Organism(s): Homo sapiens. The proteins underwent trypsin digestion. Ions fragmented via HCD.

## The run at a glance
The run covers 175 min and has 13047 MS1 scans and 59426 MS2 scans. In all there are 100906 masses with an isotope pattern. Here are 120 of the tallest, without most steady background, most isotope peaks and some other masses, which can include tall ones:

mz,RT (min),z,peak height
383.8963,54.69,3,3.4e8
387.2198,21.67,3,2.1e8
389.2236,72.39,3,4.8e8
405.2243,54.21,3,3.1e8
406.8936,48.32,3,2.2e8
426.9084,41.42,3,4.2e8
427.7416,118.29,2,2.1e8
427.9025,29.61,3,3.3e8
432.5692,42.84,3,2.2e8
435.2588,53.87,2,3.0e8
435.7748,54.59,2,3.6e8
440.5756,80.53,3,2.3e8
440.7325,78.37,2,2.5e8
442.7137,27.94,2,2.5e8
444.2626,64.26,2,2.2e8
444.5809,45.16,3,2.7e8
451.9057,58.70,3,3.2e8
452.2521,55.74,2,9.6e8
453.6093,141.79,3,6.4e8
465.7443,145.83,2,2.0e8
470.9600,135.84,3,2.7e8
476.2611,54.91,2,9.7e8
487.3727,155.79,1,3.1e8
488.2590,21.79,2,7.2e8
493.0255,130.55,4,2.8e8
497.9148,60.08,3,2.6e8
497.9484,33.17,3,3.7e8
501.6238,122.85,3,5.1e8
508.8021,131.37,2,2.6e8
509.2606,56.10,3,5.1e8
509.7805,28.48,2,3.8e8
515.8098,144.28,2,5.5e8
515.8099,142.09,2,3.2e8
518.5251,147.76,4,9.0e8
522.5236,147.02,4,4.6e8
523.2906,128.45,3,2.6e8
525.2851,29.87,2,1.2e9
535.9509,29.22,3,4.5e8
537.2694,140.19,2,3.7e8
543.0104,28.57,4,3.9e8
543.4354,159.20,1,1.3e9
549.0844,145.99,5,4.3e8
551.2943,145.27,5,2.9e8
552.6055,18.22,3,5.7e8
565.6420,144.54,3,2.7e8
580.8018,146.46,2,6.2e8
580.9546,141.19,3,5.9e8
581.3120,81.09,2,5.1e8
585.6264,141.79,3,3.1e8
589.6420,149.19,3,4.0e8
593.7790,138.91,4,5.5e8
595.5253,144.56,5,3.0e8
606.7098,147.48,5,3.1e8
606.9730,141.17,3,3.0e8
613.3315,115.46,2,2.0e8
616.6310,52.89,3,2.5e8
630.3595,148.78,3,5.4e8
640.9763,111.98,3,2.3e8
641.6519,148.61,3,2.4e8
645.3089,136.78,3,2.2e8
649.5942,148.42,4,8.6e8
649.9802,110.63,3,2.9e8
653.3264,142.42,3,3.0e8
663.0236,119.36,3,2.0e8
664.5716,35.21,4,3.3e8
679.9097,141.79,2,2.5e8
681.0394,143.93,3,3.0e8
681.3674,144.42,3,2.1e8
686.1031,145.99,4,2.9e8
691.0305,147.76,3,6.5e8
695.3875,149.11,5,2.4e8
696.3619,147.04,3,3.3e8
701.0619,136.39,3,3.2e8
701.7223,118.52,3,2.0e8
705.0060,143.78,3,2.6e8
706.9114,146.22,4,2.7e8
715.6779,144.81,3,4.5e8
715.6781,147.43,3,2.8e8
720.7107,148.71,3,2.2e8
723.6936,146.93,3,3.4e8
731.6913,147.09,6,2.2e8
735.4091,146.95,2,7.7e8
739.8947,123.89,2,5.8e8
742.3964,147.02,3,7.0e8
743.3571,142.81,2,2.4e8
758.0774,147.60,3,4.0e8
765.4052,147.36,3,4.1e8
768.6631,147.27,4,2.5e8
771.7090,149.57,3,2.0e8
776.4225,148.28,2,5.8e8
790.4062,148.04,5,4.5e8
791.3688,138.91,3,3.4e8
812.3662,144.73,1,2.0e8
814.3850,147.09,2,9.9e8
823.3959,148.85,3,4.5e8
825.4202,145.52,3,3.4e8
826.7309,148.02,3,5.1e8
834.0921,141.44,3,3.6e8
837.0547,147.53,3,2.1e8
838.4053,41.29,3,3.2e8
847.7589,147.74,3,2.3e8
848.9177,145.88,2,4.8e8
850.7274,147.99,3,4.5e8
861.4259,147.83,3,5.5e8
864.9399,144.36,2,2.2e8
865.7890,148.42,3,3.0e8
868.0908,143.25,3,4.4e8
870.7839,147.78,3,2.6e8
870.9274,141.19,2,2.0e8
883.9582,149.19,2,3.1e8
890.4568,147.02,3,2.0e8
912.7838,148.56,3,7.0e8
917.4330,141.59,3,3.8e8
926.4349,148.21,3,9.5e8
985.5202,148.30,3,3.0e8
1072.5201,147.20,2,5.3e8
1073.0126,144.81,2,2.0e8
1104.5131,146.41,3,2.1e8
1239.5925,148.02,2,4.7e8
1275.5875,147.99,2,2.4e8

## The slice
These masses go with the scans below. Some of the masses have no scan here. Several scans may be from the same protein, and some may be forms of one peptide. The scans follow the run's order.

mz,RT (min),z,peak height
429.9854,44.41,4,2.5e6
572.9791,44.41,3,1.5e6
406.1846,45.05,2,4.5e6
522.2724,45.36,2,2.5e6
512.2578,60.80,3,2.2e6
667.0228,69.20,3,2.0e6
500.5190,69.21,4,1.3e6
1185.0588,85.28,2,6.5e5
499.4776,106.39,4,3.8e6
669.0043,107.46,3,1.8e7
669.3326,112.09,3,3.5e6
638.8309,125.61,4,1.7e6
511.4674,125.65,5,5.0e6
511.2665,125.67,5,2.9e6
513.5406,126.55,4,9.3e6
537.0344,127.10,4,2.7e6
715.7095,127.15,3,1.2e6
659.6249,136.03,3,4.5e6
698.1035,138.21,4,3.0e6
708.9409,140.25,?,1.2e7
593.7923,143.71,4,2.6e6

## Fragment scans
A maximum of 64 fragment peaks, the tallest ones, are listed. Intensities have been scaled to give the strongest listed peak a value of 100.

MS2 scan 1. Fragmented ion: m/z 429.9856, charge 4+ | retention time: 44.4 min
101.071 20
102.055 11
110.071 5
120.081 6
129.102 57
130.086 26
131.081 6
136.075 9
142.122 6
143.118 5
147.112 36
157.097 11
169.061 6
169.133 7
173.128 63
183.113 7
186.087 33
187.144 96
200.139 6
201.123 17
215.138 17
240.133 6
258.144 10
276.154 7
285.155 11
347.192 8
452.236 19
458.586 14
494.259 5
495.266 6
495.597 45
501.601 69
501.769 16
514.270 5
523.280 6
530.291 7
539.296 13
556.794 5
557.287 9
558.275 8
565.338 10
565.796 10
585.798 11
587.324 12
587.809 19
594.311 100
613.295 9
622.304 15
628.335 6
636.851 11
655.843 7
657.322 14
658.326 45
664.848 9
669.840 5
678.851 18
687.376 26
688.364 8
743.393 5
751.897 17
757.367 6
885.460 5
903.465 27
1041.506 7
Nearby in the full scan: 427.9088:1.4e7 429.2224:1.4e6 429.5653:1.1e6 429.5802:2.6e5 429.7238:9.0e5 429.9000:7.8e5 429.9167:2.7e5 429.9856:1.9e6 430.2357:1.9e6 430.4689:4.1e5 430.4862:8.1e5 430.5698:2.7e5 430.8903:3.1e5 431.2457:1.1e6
Match: TIETLRENSERQIK
ID confidence: good, 90%
Source protein: Girdin (CCDC88A, Q3V6T2)
Peak assignments: 101.07: Q immonium | 102.06: E immonium | 129.10: y1-H2O | 130.09: y1-NH3 | 147.11: y1 | 187.14: a2 | 215.14: b2 | 458.59: y11+++ | 501.60: y12+++ | 539.30: y13+++ | 628.34: y10-NH3++ | 636.85: y10++ | 687.38: y11++ | 751.90: y12++

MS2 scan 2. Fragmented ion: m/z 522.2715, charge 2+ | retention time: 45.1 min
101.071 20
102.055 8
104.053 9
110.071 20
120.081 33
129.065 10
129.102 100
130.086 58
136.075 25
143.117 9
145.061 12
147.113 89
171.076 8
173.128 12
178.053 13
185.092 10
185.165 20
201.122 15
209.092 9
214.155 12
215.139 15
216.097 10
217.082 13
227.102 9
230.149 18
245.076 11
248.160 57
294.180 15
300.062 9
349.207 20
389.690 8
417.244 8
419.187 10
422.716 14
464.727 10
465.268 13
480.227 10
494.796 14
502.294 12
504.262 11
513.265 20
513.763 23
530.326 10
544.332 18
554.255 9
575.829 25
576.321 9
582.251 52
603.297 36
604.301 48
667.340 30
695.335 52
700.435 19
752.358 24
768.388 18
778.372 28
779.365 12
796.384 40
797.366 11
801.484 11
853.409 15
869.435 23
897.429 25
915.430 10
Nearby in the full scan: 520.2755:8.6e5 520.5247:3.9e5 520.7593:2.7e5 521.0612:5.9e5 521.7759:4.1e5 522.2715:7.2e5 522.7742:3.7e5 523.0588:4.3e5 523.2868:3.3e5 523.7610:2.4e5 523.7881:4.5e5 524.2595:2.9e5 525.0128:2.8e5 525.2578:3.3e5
Match: RMMYLTTK
ID confidence: firm, 99%
Source protein: MAGUK p55 subfamily member 2 (MPP2, Q14168)
Peak assignments: 104.05: M immonium | 129.10: y1-H2O | 130.09: y1-NH3 | 136.08: Y immonium | 147.11: y1 | 215.14: internal LT | 230.15: y2-H2O | 248.16: y2 | 349.21: y3 | 389.69: b6-H2O++ | 419.19: b3 | 513.27: parent-H2O++ | 513.76: parent-NH3++ | 554.26: a4 | 582.25: b4 | 667.34: a5 | 695.34: b5 | 768.39: a6 | 778.37: b6-H2O | 796.38: b6 | 869.44: a7 | 897.43: b7

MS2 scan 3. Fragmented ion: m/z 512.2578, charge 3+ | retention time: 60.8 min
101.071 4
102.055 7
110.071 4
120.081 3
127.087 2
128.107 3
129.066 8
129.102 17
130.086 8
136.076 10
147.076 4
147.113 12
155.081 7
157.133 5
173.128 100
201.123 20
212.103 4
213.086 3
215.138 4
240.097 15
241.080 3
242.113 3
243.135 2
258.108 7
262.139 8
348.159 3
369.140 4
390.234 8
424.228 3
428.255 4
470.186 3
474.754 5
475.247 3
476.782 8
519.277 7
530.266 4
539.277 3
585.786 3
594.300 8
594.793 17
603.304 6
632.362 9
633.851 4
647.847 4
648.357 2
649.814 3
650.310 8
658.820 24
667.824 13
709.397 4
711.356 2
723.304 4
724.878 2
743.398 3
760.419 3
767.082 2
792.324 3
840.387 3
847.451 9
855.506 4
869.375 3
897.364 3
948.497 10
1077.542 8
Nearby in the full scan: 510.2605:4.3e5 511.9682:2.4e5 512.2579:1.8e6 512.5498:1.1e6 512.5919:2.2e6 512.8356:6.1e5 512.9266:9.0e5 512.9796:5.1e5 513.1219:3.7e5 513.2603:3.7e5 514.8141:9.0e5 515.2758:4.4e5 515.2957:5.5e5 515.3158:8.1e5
Match: SLEQETSQLEKDK
ID confidence: firm, 99%
Source protein: Girdin (CCDC88A, Q3V6T2)
Peak assignments: 101.07: Q immonium | 102.06: E immonium | 129.10: y1-H2O | 130.09: y1-NH3 | 147.11: y1 | 173.13: a2 | 201.12: b2 | 215.14: internal LE-CO | 240.10: internal EQ-H2O | 243.14: internal LE | 258.11: internal EQ | 262.14: y2 | 390.23: y3 | 424.23: y7++ | 474.75: y8++ | 519.28: y4 | 530.27: y9-H2O++ | 539.28: y9++ | 594.30: y10-H2O++ | 594.79: y10-NH3++ | 603.30: y10++ | 632.36: y5 | 658.82: y11-H2O++ | 667.82: y11++ | 743.40: y6-NH3 | 760.42: y6 | 847.45: y7 | 948.50: y8 | 1077.54: y9

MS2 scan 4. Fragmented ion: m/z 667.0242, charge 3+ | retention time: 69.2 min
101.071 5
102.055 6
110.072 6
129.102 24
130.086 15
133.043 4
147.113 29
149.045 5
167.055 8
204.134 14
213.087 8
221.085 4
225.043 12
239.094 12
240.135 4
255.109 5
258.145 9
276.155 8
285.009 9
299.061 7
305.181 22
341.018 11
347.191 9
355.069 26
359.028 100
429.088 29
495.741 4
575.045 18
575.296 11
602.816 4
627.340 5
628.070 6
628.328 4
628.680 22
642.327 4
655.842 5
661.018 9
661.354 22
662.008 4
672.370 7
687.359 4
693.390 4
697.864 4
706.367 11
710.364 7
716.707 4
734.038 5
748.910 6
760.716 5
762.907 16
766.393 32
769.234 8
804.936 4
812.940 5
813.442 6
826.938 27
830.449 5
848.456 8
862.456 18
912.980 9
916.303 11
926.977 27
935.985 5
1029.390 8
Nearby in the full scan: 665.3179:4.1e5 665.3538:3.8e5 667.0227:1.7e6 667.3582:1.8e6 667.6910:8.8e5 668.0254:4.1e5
Match: DRLIEVERNNATLQAEK
ID confidence: good, 90%
Source protein: Girdin (CCDC88A, Q3V6T2)
Peak assignments: 101.07: Q immonium | 102.06: E immonium | 129.10: y1-H2O | 130.09: y1-NH3 | 147.11: y1 | 255.11: b2-NH3 | 258.15: y2-H2O | 276.16: y2 | 347.19: y3 | 627.34: b5 | 628.33: y11-H2O++ | 628.68: y16+++ | 655.84: b11++ | 661.02: parent-H2O+++ | 661.35: parent-H2O+++ M+1 | 706.37: b12++ | 762.91: b13++ | 826.94: b14++ | 862.46: b15++ | 926.98: b16++

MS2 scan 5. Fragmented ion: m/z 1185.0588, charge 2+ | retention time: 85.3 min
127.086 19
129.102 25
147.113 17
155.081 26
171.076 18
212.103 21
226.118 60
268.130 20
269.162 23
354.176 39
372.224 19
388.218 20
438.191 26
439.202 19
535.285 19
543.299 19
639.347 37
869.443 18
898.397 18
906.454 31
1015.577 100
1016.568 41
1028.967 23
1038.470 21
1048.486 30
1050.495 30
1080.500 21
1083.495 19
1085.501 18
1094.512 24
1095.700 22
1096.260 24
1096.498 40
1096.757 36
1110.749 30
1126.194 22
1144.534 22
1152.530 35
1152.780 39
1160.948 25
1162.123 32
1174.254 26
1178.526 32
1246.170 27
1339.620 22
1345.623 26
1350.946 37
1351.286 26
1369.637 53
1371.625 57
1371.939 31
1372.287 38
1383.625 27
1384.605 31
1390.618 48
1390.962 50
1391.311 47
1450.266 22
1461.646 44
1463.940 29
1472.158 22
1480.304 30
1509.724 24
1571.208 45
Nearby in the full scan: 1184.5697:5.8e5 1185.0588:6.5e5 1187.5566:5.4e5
Match: no confident match

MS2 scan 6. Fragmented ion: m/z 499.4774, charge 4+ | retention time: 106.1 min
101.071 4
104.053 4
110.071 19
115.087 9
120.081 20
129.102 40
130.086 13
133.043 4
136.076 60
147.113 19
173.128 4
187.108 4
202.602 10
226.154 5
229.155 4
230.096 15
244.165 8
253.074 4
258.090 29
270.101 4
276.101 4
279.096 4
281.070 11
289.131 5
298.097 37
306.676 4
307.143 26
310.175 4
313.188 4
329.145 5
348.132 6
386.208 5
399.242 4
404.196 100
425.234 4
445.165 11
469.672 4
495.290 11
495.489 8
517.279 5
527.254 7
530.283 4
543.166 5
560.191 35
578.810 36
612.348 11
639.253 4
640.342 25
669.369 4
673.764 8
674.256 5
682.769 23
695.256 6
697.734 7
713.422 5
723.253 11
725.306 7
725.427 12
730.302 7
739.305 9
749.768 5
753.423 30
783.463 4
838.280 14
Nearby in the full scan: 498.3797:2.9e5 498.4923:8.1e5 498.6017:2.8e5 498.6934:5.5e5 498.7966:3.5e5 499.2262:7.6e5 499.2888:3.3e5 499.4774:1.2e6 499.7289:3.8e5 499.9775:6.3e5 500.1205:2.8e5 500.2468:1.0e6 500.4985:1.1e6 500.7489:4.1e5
Match: C[+57.0215]HFDYDPARDSLIPC[+57.0215]K with an M+1 precursor
ID confidence: firm, 99%
Source protein: MAGUK p55 subfamily member 2 (MPP2, Q14168)
Peak assignments: 110.07: H immonium | 120.08: F immonium | 129.10: y1-H2O | 130.09: y1-NH3 | 133.04: a1 | 136.08: Y immonium | 147.11: y1 | 202.60: y3++ | 230.10: internal PC[+57.0215]-CO | 258.09: internal PC[+57.0215] | 270.10: a2 | 279.10: internal DY | 289.13: y2-H2O | 298.10: b2 | 307.14: y2 | 386.21: y10+++ | 404.20: y3 | 445.17: b3 | 517.28: y4 | 527.25: internal PARDS | 530.28: y9++ | 560.19: b4 | 578.81: y10++ | 639.25: b10++ | 640.34: internal PARDSL | 673.76: b11-H2O++ | 674.26: b11-NH3++ | 682.77: b11++ | 695.26: a5 | 723.25: b5 | 730.30: b12-H2O++ | 739.31: b12++ | 838.28: b6

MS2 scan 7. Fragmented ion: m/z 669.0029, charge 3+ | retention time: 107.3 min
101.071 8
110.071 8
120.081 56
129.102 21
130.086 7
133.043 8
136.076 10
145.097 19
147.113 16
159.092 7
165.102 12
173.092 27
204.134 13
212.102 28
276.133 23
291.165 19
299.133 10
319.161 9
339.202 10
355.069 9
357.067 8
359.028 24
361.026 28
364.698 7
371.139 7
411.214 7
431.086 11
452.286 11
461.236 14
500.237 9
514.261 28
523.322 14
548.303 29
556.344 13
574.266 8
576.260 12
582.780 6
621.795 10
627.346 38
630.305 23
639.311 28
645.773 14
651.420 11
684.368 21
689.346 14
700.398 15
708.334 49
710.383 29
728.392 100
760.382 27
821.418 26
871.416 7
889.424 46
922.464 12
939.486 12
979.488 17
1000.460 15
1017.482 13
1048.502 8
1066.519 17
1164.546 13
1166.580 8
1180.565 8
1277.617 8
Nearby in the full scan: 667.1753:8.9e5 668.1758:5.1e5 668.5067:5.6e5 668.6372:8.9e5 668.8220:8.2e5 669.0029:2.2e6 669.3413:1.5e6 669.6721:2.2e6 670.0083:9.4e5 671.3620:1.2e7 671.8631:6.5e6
Match: RDLELTPNSGTLC[+57.0215]GSLSGK
ID confidence: firm, 99%
Source protein: MAGUK p55 subfamily member 2 (MPP2, Q14168)
Peak assignments: 129.10: y1-H2O | 130.09: y1-NH3 | 133.04: C(cam) immonium | 147.11: y1 | 204.13: y2 | 212.10: internal PN | 291.17: y3 | 299.13: internal PNS | 364.70: b6++ | 411.21: y8++ | 514.26: b4 | 548.30: y6 | 627.35: b5 | 630.31: y13-H2O++ | 639.31: y13++ | 700.40: a6 | 708.33: y7 | 710.38: b6-H2O | 728.39: b6 | 821.42: y8 | 922.46: y9 | 939.49: b8 | 979.49: y10 | 1048.50: y11-H2O | 1066.52: y11 | 1166.58: b11-H2O | 1180.57: y12 | 1277.62: y13
Probably co-isolated: TAFQEALDAAGDK (2+), giving 173.09: b2 | 319.16: y3 | 461.24: y5 | 576.26: y6 | 689.35: y7 | 760.38: y8 | 889.42: y9 | 1017.48: y10 | 1164.55: y11

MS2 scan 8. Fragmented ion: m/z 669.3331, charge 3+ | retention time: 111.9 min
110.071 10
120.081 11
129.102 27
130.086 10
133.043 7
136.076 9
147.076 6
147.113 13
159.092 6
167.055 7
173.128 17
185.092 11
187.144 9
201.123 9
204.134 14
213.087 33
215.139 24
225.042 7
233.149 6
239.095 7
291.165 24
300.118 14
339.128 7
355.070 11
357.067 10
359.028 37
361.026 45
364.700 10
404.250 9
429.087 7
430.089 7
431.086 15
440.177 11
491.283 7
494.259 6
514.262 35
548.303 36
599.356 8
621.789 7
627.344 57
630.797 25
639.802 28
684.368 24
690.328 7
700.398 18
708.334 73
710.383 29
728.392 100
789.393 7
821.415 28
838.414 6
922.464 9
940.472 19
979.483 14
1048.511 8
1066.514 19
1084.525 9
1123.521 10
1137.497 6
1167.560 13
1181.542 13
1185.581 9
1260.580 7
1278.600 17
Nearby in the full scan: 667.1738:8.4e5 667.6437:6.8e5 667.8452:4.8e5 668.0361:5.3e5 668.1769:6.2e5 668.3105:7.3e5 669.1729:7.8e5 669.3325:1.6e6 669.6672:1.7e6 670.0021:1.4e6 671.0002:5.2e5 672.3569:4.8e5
Against scan 7, this peptide measures about 0.99 Da heavier. Shared peaks include that scan's y2, y3, y6, y7, y8, y9, y10 and y11. Moved by the same mass, divided by the ion's charge: scan 7's b8 to 940.47, y12 to 1181.54, y13 to 1278.60, y13++ to 639.80.
Match: RDLELTPN[+0.9840]SGTLC[+57.0215]GSLSGK
ID confidence: firm, 99%
Source protein: MAGUK p55 subfamily member 2 (MPP2, Q14168)
Peak assignments: 129.10: y1-H2O | 130.09: y1-NH3 | 133.04: C(cam) immonium | 147.11: y1 | 173.13: internal SL-CO | 185.09: internal PN[+0.9840]-CO | 187.14: internal LT-CO | 201.12: internal SL | 204.13: y2 | 213.09: internal PN[+0.9840] | 215.14: internal LT | 291.17: y3 | 300.12: internal PN[+0.9840]S | 364.70: b6++ | 404.25: y4 | 491.28: y5 | 514.26: b4 | 548.30: y6 | 627.34: b5 | 630.80: y13-H2O++ | 639.80: y13++ | 690.33: y14++ | 700.40: a6 | 708.33: y7 | 710.38: b6-H2O | 728.39: b6 | 821.42: y8 | 922.46: y9 | 940.47: b8 | 979.48: y10 | 1048.51: y11-H2O | 1066.51: y11 | 1084.53: b10 | 1167.56: b11-H2O | 1181.54: y12 | 1185.58: b11 | 1260.58: y13-H2O | 1278.60: y13

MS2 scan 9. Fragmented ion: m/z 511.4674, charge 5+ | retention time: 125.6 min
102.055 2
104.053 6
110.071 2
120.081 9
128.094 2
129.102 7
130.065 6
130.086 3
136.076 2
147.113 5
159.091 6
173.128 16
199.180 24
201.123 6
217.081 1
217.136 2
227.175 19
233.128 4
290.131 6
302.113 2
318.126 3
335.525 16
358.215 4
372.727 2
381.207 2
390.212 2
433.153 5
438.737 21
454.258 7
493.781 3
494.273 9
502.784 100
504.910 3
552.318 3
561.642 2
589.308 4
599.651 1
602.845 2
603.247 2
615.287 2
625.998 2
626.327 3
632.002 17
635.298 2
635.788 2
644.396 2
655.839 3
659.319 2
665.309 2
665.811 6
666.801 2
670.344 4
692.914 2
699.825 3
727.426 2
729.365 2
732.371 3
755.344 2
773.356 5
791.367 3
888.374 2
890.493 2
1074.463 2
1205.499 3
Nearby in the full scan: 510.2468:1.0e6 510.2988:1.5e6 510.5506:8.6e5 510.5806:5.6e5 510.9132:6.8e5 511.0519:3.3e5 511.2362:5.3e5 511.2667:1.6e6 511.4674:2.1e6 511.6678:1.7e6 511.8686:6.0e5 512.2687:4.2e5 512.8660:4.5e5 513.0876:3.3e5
Match: LIMWDPDRYGTTVPYTSRRPK with an M+1 precursor
ID confidence: firm, 99%
Source protein: MAGUK p55 subfamily member 2 (MPP2, Q14168)
Peak assignments: 104.05: M immonium | 129.10: y1-H2O | 130.09: y1-NH3 | 136.08: Y immonium | 147.11: y1 | 159.09: W immonium | 173.13: internal TV-CO | 199.18: a2 | 201.12: internal TV | 227.18: b2 | 290.13: internal MW-CO | 302.11: internal WD | 318.13: internal MW | 335.53: y8+++ | 358.22: b3 | 372.73: y6++ | 433.15: internal MWD | 454.26: y7++ | 493.78: y8-H2O++ | 494.27: y8-NH3++ | 502.78: y8++ | 552.32: y9++ | 599.65: y15+++ | 602.85: y10++ | 615.29: b10-H2O++ | 632.00: y16+++ | 659.32: b5 | 665.81: b11-H2O++ | 670.34: y17+++ | 727.43: y6-NH3 | 732.37: y18+++

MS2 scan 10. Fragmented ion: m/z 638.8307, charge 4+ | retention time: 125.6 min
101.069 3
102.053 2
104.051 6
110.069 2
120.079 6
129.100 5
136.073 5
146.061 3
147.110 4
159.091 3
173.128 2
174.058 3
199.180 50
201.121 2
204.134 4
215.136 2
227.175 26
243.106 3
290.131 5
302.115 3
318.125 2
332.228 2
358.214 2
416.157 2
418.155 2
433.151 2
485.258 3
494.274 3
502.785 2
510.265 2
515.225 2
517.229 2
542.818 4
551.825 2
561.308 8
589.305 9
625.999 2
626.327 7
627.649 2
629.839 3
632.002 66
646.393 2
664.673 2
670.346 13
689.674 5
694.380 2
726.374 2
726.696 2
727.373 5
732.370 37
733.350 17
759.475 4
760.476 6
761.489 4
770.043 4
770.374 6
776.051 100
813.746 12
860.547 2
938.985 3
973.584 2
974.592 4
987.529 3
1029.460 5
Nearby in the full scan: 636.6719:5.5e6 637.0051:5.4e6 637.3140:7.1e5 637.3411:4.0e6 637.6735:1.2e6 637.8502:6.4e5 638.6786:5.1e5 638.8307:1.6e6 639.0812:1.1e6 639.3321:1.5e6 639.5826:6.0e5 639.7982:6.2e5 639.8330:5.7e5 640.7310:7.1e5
Match: LIMWDPDRYGTTVPYTSRRPK
ID confidence: firm, 98%
Source protein: MAGUK p55 subfamily member 2 (MPP2, Q14168)
Peak assignments: 104.05: M immonium | 136.07: Y immonium | 147.11: y1 | 159.09: W immonium | 199.18: a2 | 215.14: y5+++ | 227.18: b2 | 290.13: internal MW-CO | 302.12: internal WD | 318.13: internal MW | 358.21: b3 | 433.15: internal MWD | 494.27: y8-NH3++ | 502.79: y8++ | 561.31: y14+++ | 632.00: y16+++ | 670.35: y17+++ | 732.37: y18+++ | 776.05: y19+++ | 813.75: y20+++ | 938.99: y16-NH3++ | 987.53: y8-NH3

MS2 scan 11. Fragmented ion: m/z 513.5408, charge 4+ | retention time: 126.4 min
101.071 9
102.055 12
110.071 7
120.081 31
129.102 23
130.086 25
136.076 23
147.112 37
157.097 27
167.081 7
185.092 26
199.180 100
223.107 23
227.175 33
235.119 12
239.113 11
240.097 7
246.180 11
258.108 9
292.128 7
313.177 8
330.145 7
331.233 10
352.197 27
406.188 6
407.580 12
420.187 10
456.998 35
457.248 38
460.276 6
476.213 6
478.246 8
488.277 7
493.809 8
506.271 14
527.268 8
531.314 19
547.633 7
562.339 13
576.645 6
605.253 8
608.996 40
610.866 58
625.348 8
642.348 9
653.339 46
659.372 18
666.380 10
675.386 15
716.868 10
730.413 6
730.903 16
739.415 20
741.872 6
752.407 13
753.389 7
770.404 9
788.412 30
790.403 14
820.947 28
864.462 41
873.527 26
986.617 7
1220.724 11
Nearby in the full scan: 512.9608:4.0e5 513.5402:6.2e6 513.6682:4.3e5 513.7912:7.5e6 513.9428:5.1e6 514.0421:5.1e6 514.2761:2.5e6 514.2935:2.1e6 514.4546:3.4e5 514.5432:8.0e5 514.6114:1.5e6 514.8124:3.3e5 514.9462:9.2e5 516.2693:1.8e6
Match: ILPSYQEPHLPRQVFVK
ID confidence: firm, 99%
Source protein: MAGUK p55 subfamily member 2 (MPP2, Q14168)
Peak assignments: 101.07: Q immonium | 102.06: E immonium | 110.07: H immonium | 120.08: F immonium | 129.10: y1-H2O | 130.09: y1-NH3 | 136.08: Y immonium | 147.11: y1 | 157.10: internal PS-CO | 167.08: internal PS-H2O | 185.09: internal PS | 199.18: a2 | 227.18: b2 | 235.12: internal PH | 240.10: internal QE-H2O | 246.18: y2 | 258.11: internal QE | 292.13: internal YQ | 407.58: y10+++ | 457.00: y15++++ | 457.25: y15++++ M+1 | 476.21: internal PSYQ | 493.81: y8++ | 547.63: y13+++ | 562.34: y9++ | 576.65: y14+++ | 605.25: internal PSYQE | 609.00: y15+++ | 610.87: y10++ | 666.38: y11-H2O++ | 675.39: y11++ | 730.41: y12-H2O++ | 730.90: y12-NH3++ | 739.42: y12++ | 820.95: y13++ | 864.46: y14++ | 873.53: y7 | 986.62: y8 | 1220.72: y10
Probably co-isolated: THLPGFVEQAEALK (3+), giving 239.11: b2 | 331.23: y3 | 352.20: b3 | 460.28: y4 | 506.27: b5 | 531.31: y5 | 653.34: b6 | 659.37: y6 | 752.41: b7 | 788.41: y7

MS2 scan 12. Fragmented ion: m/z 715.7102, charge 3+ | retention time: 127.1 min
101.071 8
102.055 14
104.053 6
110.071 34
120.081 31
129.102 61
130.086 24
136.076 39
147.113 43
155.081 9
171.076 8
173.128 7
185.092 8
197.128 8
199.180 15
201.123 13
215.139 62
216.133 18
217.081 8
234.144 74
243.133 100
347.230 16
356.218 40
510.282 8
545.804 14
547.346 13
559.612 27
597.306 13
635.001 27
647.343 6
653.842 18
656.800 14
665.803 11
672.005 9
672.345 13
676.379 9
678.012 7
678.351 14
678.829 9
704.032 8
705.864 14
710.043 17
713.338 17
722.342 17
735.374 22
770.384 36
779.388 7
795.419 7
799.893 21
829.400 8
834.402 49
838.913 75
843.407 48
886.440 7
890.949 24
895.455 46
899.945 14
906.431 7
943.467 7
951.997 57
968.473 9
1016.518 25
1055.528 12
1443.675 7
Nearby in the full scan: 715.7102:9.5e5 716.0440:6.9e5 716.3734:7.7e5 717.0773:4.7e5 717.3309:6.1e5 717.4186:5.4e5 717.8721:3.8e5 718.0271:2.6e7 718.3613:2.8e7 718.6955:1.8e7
Match: LELLHERQASEYESLISK
ID confidence: firm, 99%
Source protein: Girdin (CCDC88A, Q3V6T2)
Peak assignments: 101.07: Q immonium | 102.06: E immonium | 110.07: H immonium | 129.10: y1-H2O | 130.09: y1-NH3 | 136.08: Y immonium | 147.11: y1 | 173.13: internal SL-CO | 201.12: internal SL | 215.14: a2 | 216.13: y2-H2O | 217.08: internal SE | 234.14: y2 | 243.13: b2 | 347.23: y3 | 356.22: b3 | 510.28: b8++ | 545.80: b9++ | 547.35: y5 | 597.31: y15+++ | 635.00: y16+++ | 653.84: b11++ | 678.01: y17+++ | 678.35: y17+++ M+1 | 705.86: y12++ | 735.37: b12++ | 770.38: y13++ | 799.89: b13++ | 834.40: b14-H2O++ | 838.91: y14++ | 843.41: b14++ | 890.95: b15-H2O++ | 895.46: y15++ | 899.95: b15++ | 952.00: y16++ | 1016.52: y17++ | 1055.53: y9

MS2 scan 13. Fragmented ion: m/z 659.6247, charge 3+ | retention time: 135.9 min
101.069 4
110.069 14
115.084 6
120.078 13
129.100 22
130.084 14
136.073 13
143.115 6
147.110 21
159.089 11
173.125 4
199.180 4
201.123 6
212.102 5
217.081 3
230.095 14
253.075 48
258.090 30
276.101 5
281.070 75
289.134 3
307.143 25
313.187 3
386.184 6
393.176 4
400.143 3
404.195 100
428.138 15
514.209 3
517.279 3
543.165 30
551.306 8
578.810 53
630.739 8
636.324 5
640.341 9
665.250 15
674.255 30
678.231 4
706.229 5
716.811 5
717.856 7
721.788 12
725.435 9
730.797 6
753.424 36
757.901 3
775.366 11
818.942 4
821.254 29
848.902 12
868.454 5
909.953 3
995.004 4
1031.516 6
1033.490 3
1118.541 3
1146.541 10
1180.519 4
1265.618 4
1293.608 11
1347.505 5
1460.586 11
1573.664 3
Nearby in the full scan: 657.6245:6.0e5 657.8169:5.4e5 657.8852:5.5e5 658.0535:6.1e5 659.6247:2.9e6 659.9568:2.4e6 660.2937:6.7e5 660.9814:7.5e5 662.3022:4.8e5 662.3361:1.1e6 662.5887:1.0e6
Match: C[+39.9949]HFDYDPARDSLIPC[+57.0215]K
ID confidence: fair, 75%
Source protein: MAGUK p55 subfamily member 2 (MPP2, Q14168), if the peptide is right
Peak assignments: 110.07: H immonium | 120.08: F immonium | 136.07: Y immonium | 147.11: y1 | 201.12: internal SL | 230.10: internal PC[+57.0215]-CO | 253.08: a2 | 258.09: internal PC[+57.0215] | 281.07: b2 | 289.13: y2-H2O | 307.14: y2 | 386.18: y3-H2O | 400.14: a3 | 404.20: y3 | 428.14: b3 | 517.28: y4 | 543.17: b4 | 578.81: y10++ | 630.74: b10++ | 636.32: y11++ | 640.34: internal PARDSL | 665.25: b11-H2O++ | 674.26: b11++ | 678.23: a5 | 706.23: b5 | 717.86: y12++ | 721.79: b12-H2O++ | 730.80: b12++ | 775.37: y13++ | 821.25: b6 | 848.90: y14++ | 1347.51: b11 | 1460.59: b12 | 1573.66: b13

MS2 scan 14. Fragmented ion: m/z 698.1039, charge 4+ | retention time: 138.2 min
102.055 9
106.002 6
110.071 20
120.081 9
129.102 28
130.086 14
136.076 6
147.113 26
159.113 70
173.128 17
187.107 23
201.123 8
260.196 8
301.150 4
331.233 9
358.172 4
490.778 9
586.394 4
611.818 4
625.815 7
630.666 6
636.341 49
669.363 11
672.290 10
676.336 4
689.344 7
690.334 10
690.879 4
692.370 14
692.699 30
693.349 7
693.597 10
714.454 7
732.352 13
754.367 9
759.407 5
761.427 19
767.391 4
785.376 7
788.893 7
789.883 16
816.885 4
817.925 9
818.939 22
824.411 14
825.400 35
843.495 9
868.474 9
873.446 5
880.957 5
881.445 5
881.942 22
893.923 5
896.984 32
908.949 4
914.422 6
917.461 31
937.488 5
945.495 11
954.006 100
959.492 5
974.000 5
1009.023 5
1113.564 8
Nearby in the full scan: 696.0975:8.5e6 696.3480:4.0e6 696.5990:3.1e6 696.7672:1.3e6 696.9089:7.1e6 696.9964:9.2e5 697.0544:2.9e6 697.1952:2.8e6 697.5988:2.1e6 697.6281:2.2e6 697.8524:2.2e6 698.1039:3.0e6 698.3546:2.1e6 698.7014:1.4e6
Match: GERAEELENELHHLEKENELLQK with an M+2 precursor
ID confidence: good, 90%
Source protein: Girdin (CCDC88A, Q3V6T2)
Peak assignments: 102.06: E immonium | 110.07: H immonium | 129.10: y1-H2O | 130.09: y1-NH3 | 147.11: y1 | 672.29: b6 | 690.88: y11++ | 693.35: parent-NH3++++ | 693.60: parent-NH3++++ M+1 | 759.41: y12++ | 785.38: b7 | 893.92: b15++ | 914.42: b8 | 937.49: y15++ | 1113.56: y9-NH3

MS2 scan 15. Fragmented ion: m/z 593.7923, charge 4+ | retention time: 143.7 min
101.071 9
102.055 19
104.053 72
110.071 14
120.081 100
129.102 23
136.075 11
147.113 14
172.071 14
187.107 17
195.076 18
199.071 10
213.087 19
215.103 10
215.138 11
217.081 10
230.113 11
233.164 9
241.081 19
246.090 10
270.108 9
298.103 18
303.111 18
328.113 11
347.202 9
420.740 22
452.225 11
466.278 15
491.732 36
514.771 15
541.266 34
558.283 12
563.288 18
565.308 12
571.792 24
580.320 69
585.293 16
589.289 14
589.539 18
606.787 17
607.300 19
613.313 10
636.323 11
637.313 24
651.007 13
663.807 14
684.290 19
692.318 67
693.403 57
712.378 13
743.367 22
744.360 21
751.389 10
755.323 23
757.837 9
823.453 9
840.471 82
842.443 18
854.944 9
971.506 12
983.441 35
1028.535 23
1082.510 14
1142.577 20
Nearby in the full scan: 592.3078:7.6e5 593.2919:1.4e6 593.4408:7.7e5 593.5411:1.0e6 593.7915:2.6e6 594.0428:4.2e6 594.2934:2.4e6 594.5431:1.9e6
Match: QESAERAIDVMNGMFLNYRK
ID confidence: firm, 99%
Source protein: Polyadenylate-binding protein 1-like 2 (PABPC1L2A, Q5JQF8)
Peak assignments: 101.07: a1 | 102.06: E immonium | 104.05: M immonium | 120.08: F immonium | 129.10: y1-H2O | 136.08: Y immonium | 147.11: y1 | 172.07: internal NG | 187.11: internal DV-CO | 199.07: internal ES-H2O | 215.10: internal DV | 217.08: internal ES | 230.11: a2 | 241.08: b2-NH3 | 246.09: internal MN | 303.11: internal MNG | 328.11: b3-NH3 | 347.20: y5++ | 420.74: y6++ | 466.28: y3 | 491.73: b9-H2O++ | 514.77: y8++ | 541.27: b10-H2O++ | 563.29: y4-NH3 | 571.79: y9++ | 580.32: y4 | 589.29: parent-H2O++++ | 589.54: parent-NH3++++ | 606.79: b11-H2O++ | 637.31: y10++ | 663.81: b12-H2O++ | 684.29: b6-NH3 | 692.32: b13-H2O++ | 693.40: y5 | 744.36: y12++ | 757.84: b14-H2O++ | 823.45: y6-NH3 | 840.47: y6 | 971.51: y7 | 983.44: b9-NH3 | 1028.54: y8 | 1082.51: b10-NH3 | 1142.58: y9

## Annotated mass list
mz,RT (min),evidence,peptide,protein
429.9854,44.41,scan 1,TIETLRENSERQIK,CCDC88A
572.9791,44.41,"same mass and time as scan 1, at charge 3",TIETLRENSERQIK,CCDC88A
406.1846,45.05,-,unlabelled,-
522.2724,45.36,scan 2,RMMYLTTK,MPP2
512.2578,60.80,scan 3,SLEQETSQLEKDK,CCDC88A
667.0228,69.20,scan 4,DRLIEVERNNATLQAEK,CCDC88A
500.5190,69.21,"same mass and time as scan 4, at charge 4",DRLIEVERNNATLQAEK,CCDC88A
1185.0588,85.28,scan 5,unlabelled,-
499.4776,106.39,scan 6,C[+57.0215]HFDYDPARDSLIPC[+57.0215]K with an M+1 precursor,MPP2
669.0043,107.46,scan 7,RDLELTPNSGTLC[+57.0215]GSLSGK,MPP2
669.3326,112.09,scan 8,RDLELTPN[+0.9840]SGTLC[+57.0215]GSLSGK,MPP2
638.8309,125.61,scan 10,LIMWDPDRYGTTVPYTSRRPK,MPP2
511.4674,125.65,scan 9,LIMWDPDRYGTTVPYTSRRPK with an M+1 precursor,MPP2
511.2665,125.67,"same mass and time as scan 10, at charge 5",LIMWDPDRYGTTVPYTSRRPK,MPP2
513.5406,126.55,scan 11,ILPSYQEPHLPRQVFVK,MPP2
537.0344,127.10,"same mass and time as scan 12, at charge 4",LELLHERQASEYESLISK,CCDC88A
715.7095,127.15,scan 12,LELLHERQASEYESLISK,CCDC88A
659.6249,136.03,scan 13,C[+39.9949]HFDYDPARDSLIPC[+57.0215]K (uncertain),"MPP2, if the peptide is right"
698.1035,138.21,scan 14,GERAEELENELHHLEKENELLQK with an M+2 precursor,CCDC88A
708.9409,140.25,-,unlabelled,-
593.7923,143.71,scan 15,QESAERAIDVMNGMFLNYRK,PABPC1L2A

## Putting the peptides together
- Scans 1, 3, 4, 12 and 14: 5 peptides of Girdin (CCDC88A, Q3V6T2). These scans cover residues 541-554, 624-646, 819-831, 1046-1062 and 1163-1180 of its 1871 residues.
- Scans 2, 6, 7, 8, 9, 10 and 11: 5 peptides of MAGUK p55 subfamily member 2 (MPP2, Q14168). These scans cover residues 239-271, 322-340, 344-351 and 394-414 of its 576 residues. Scan 13 may belong here too.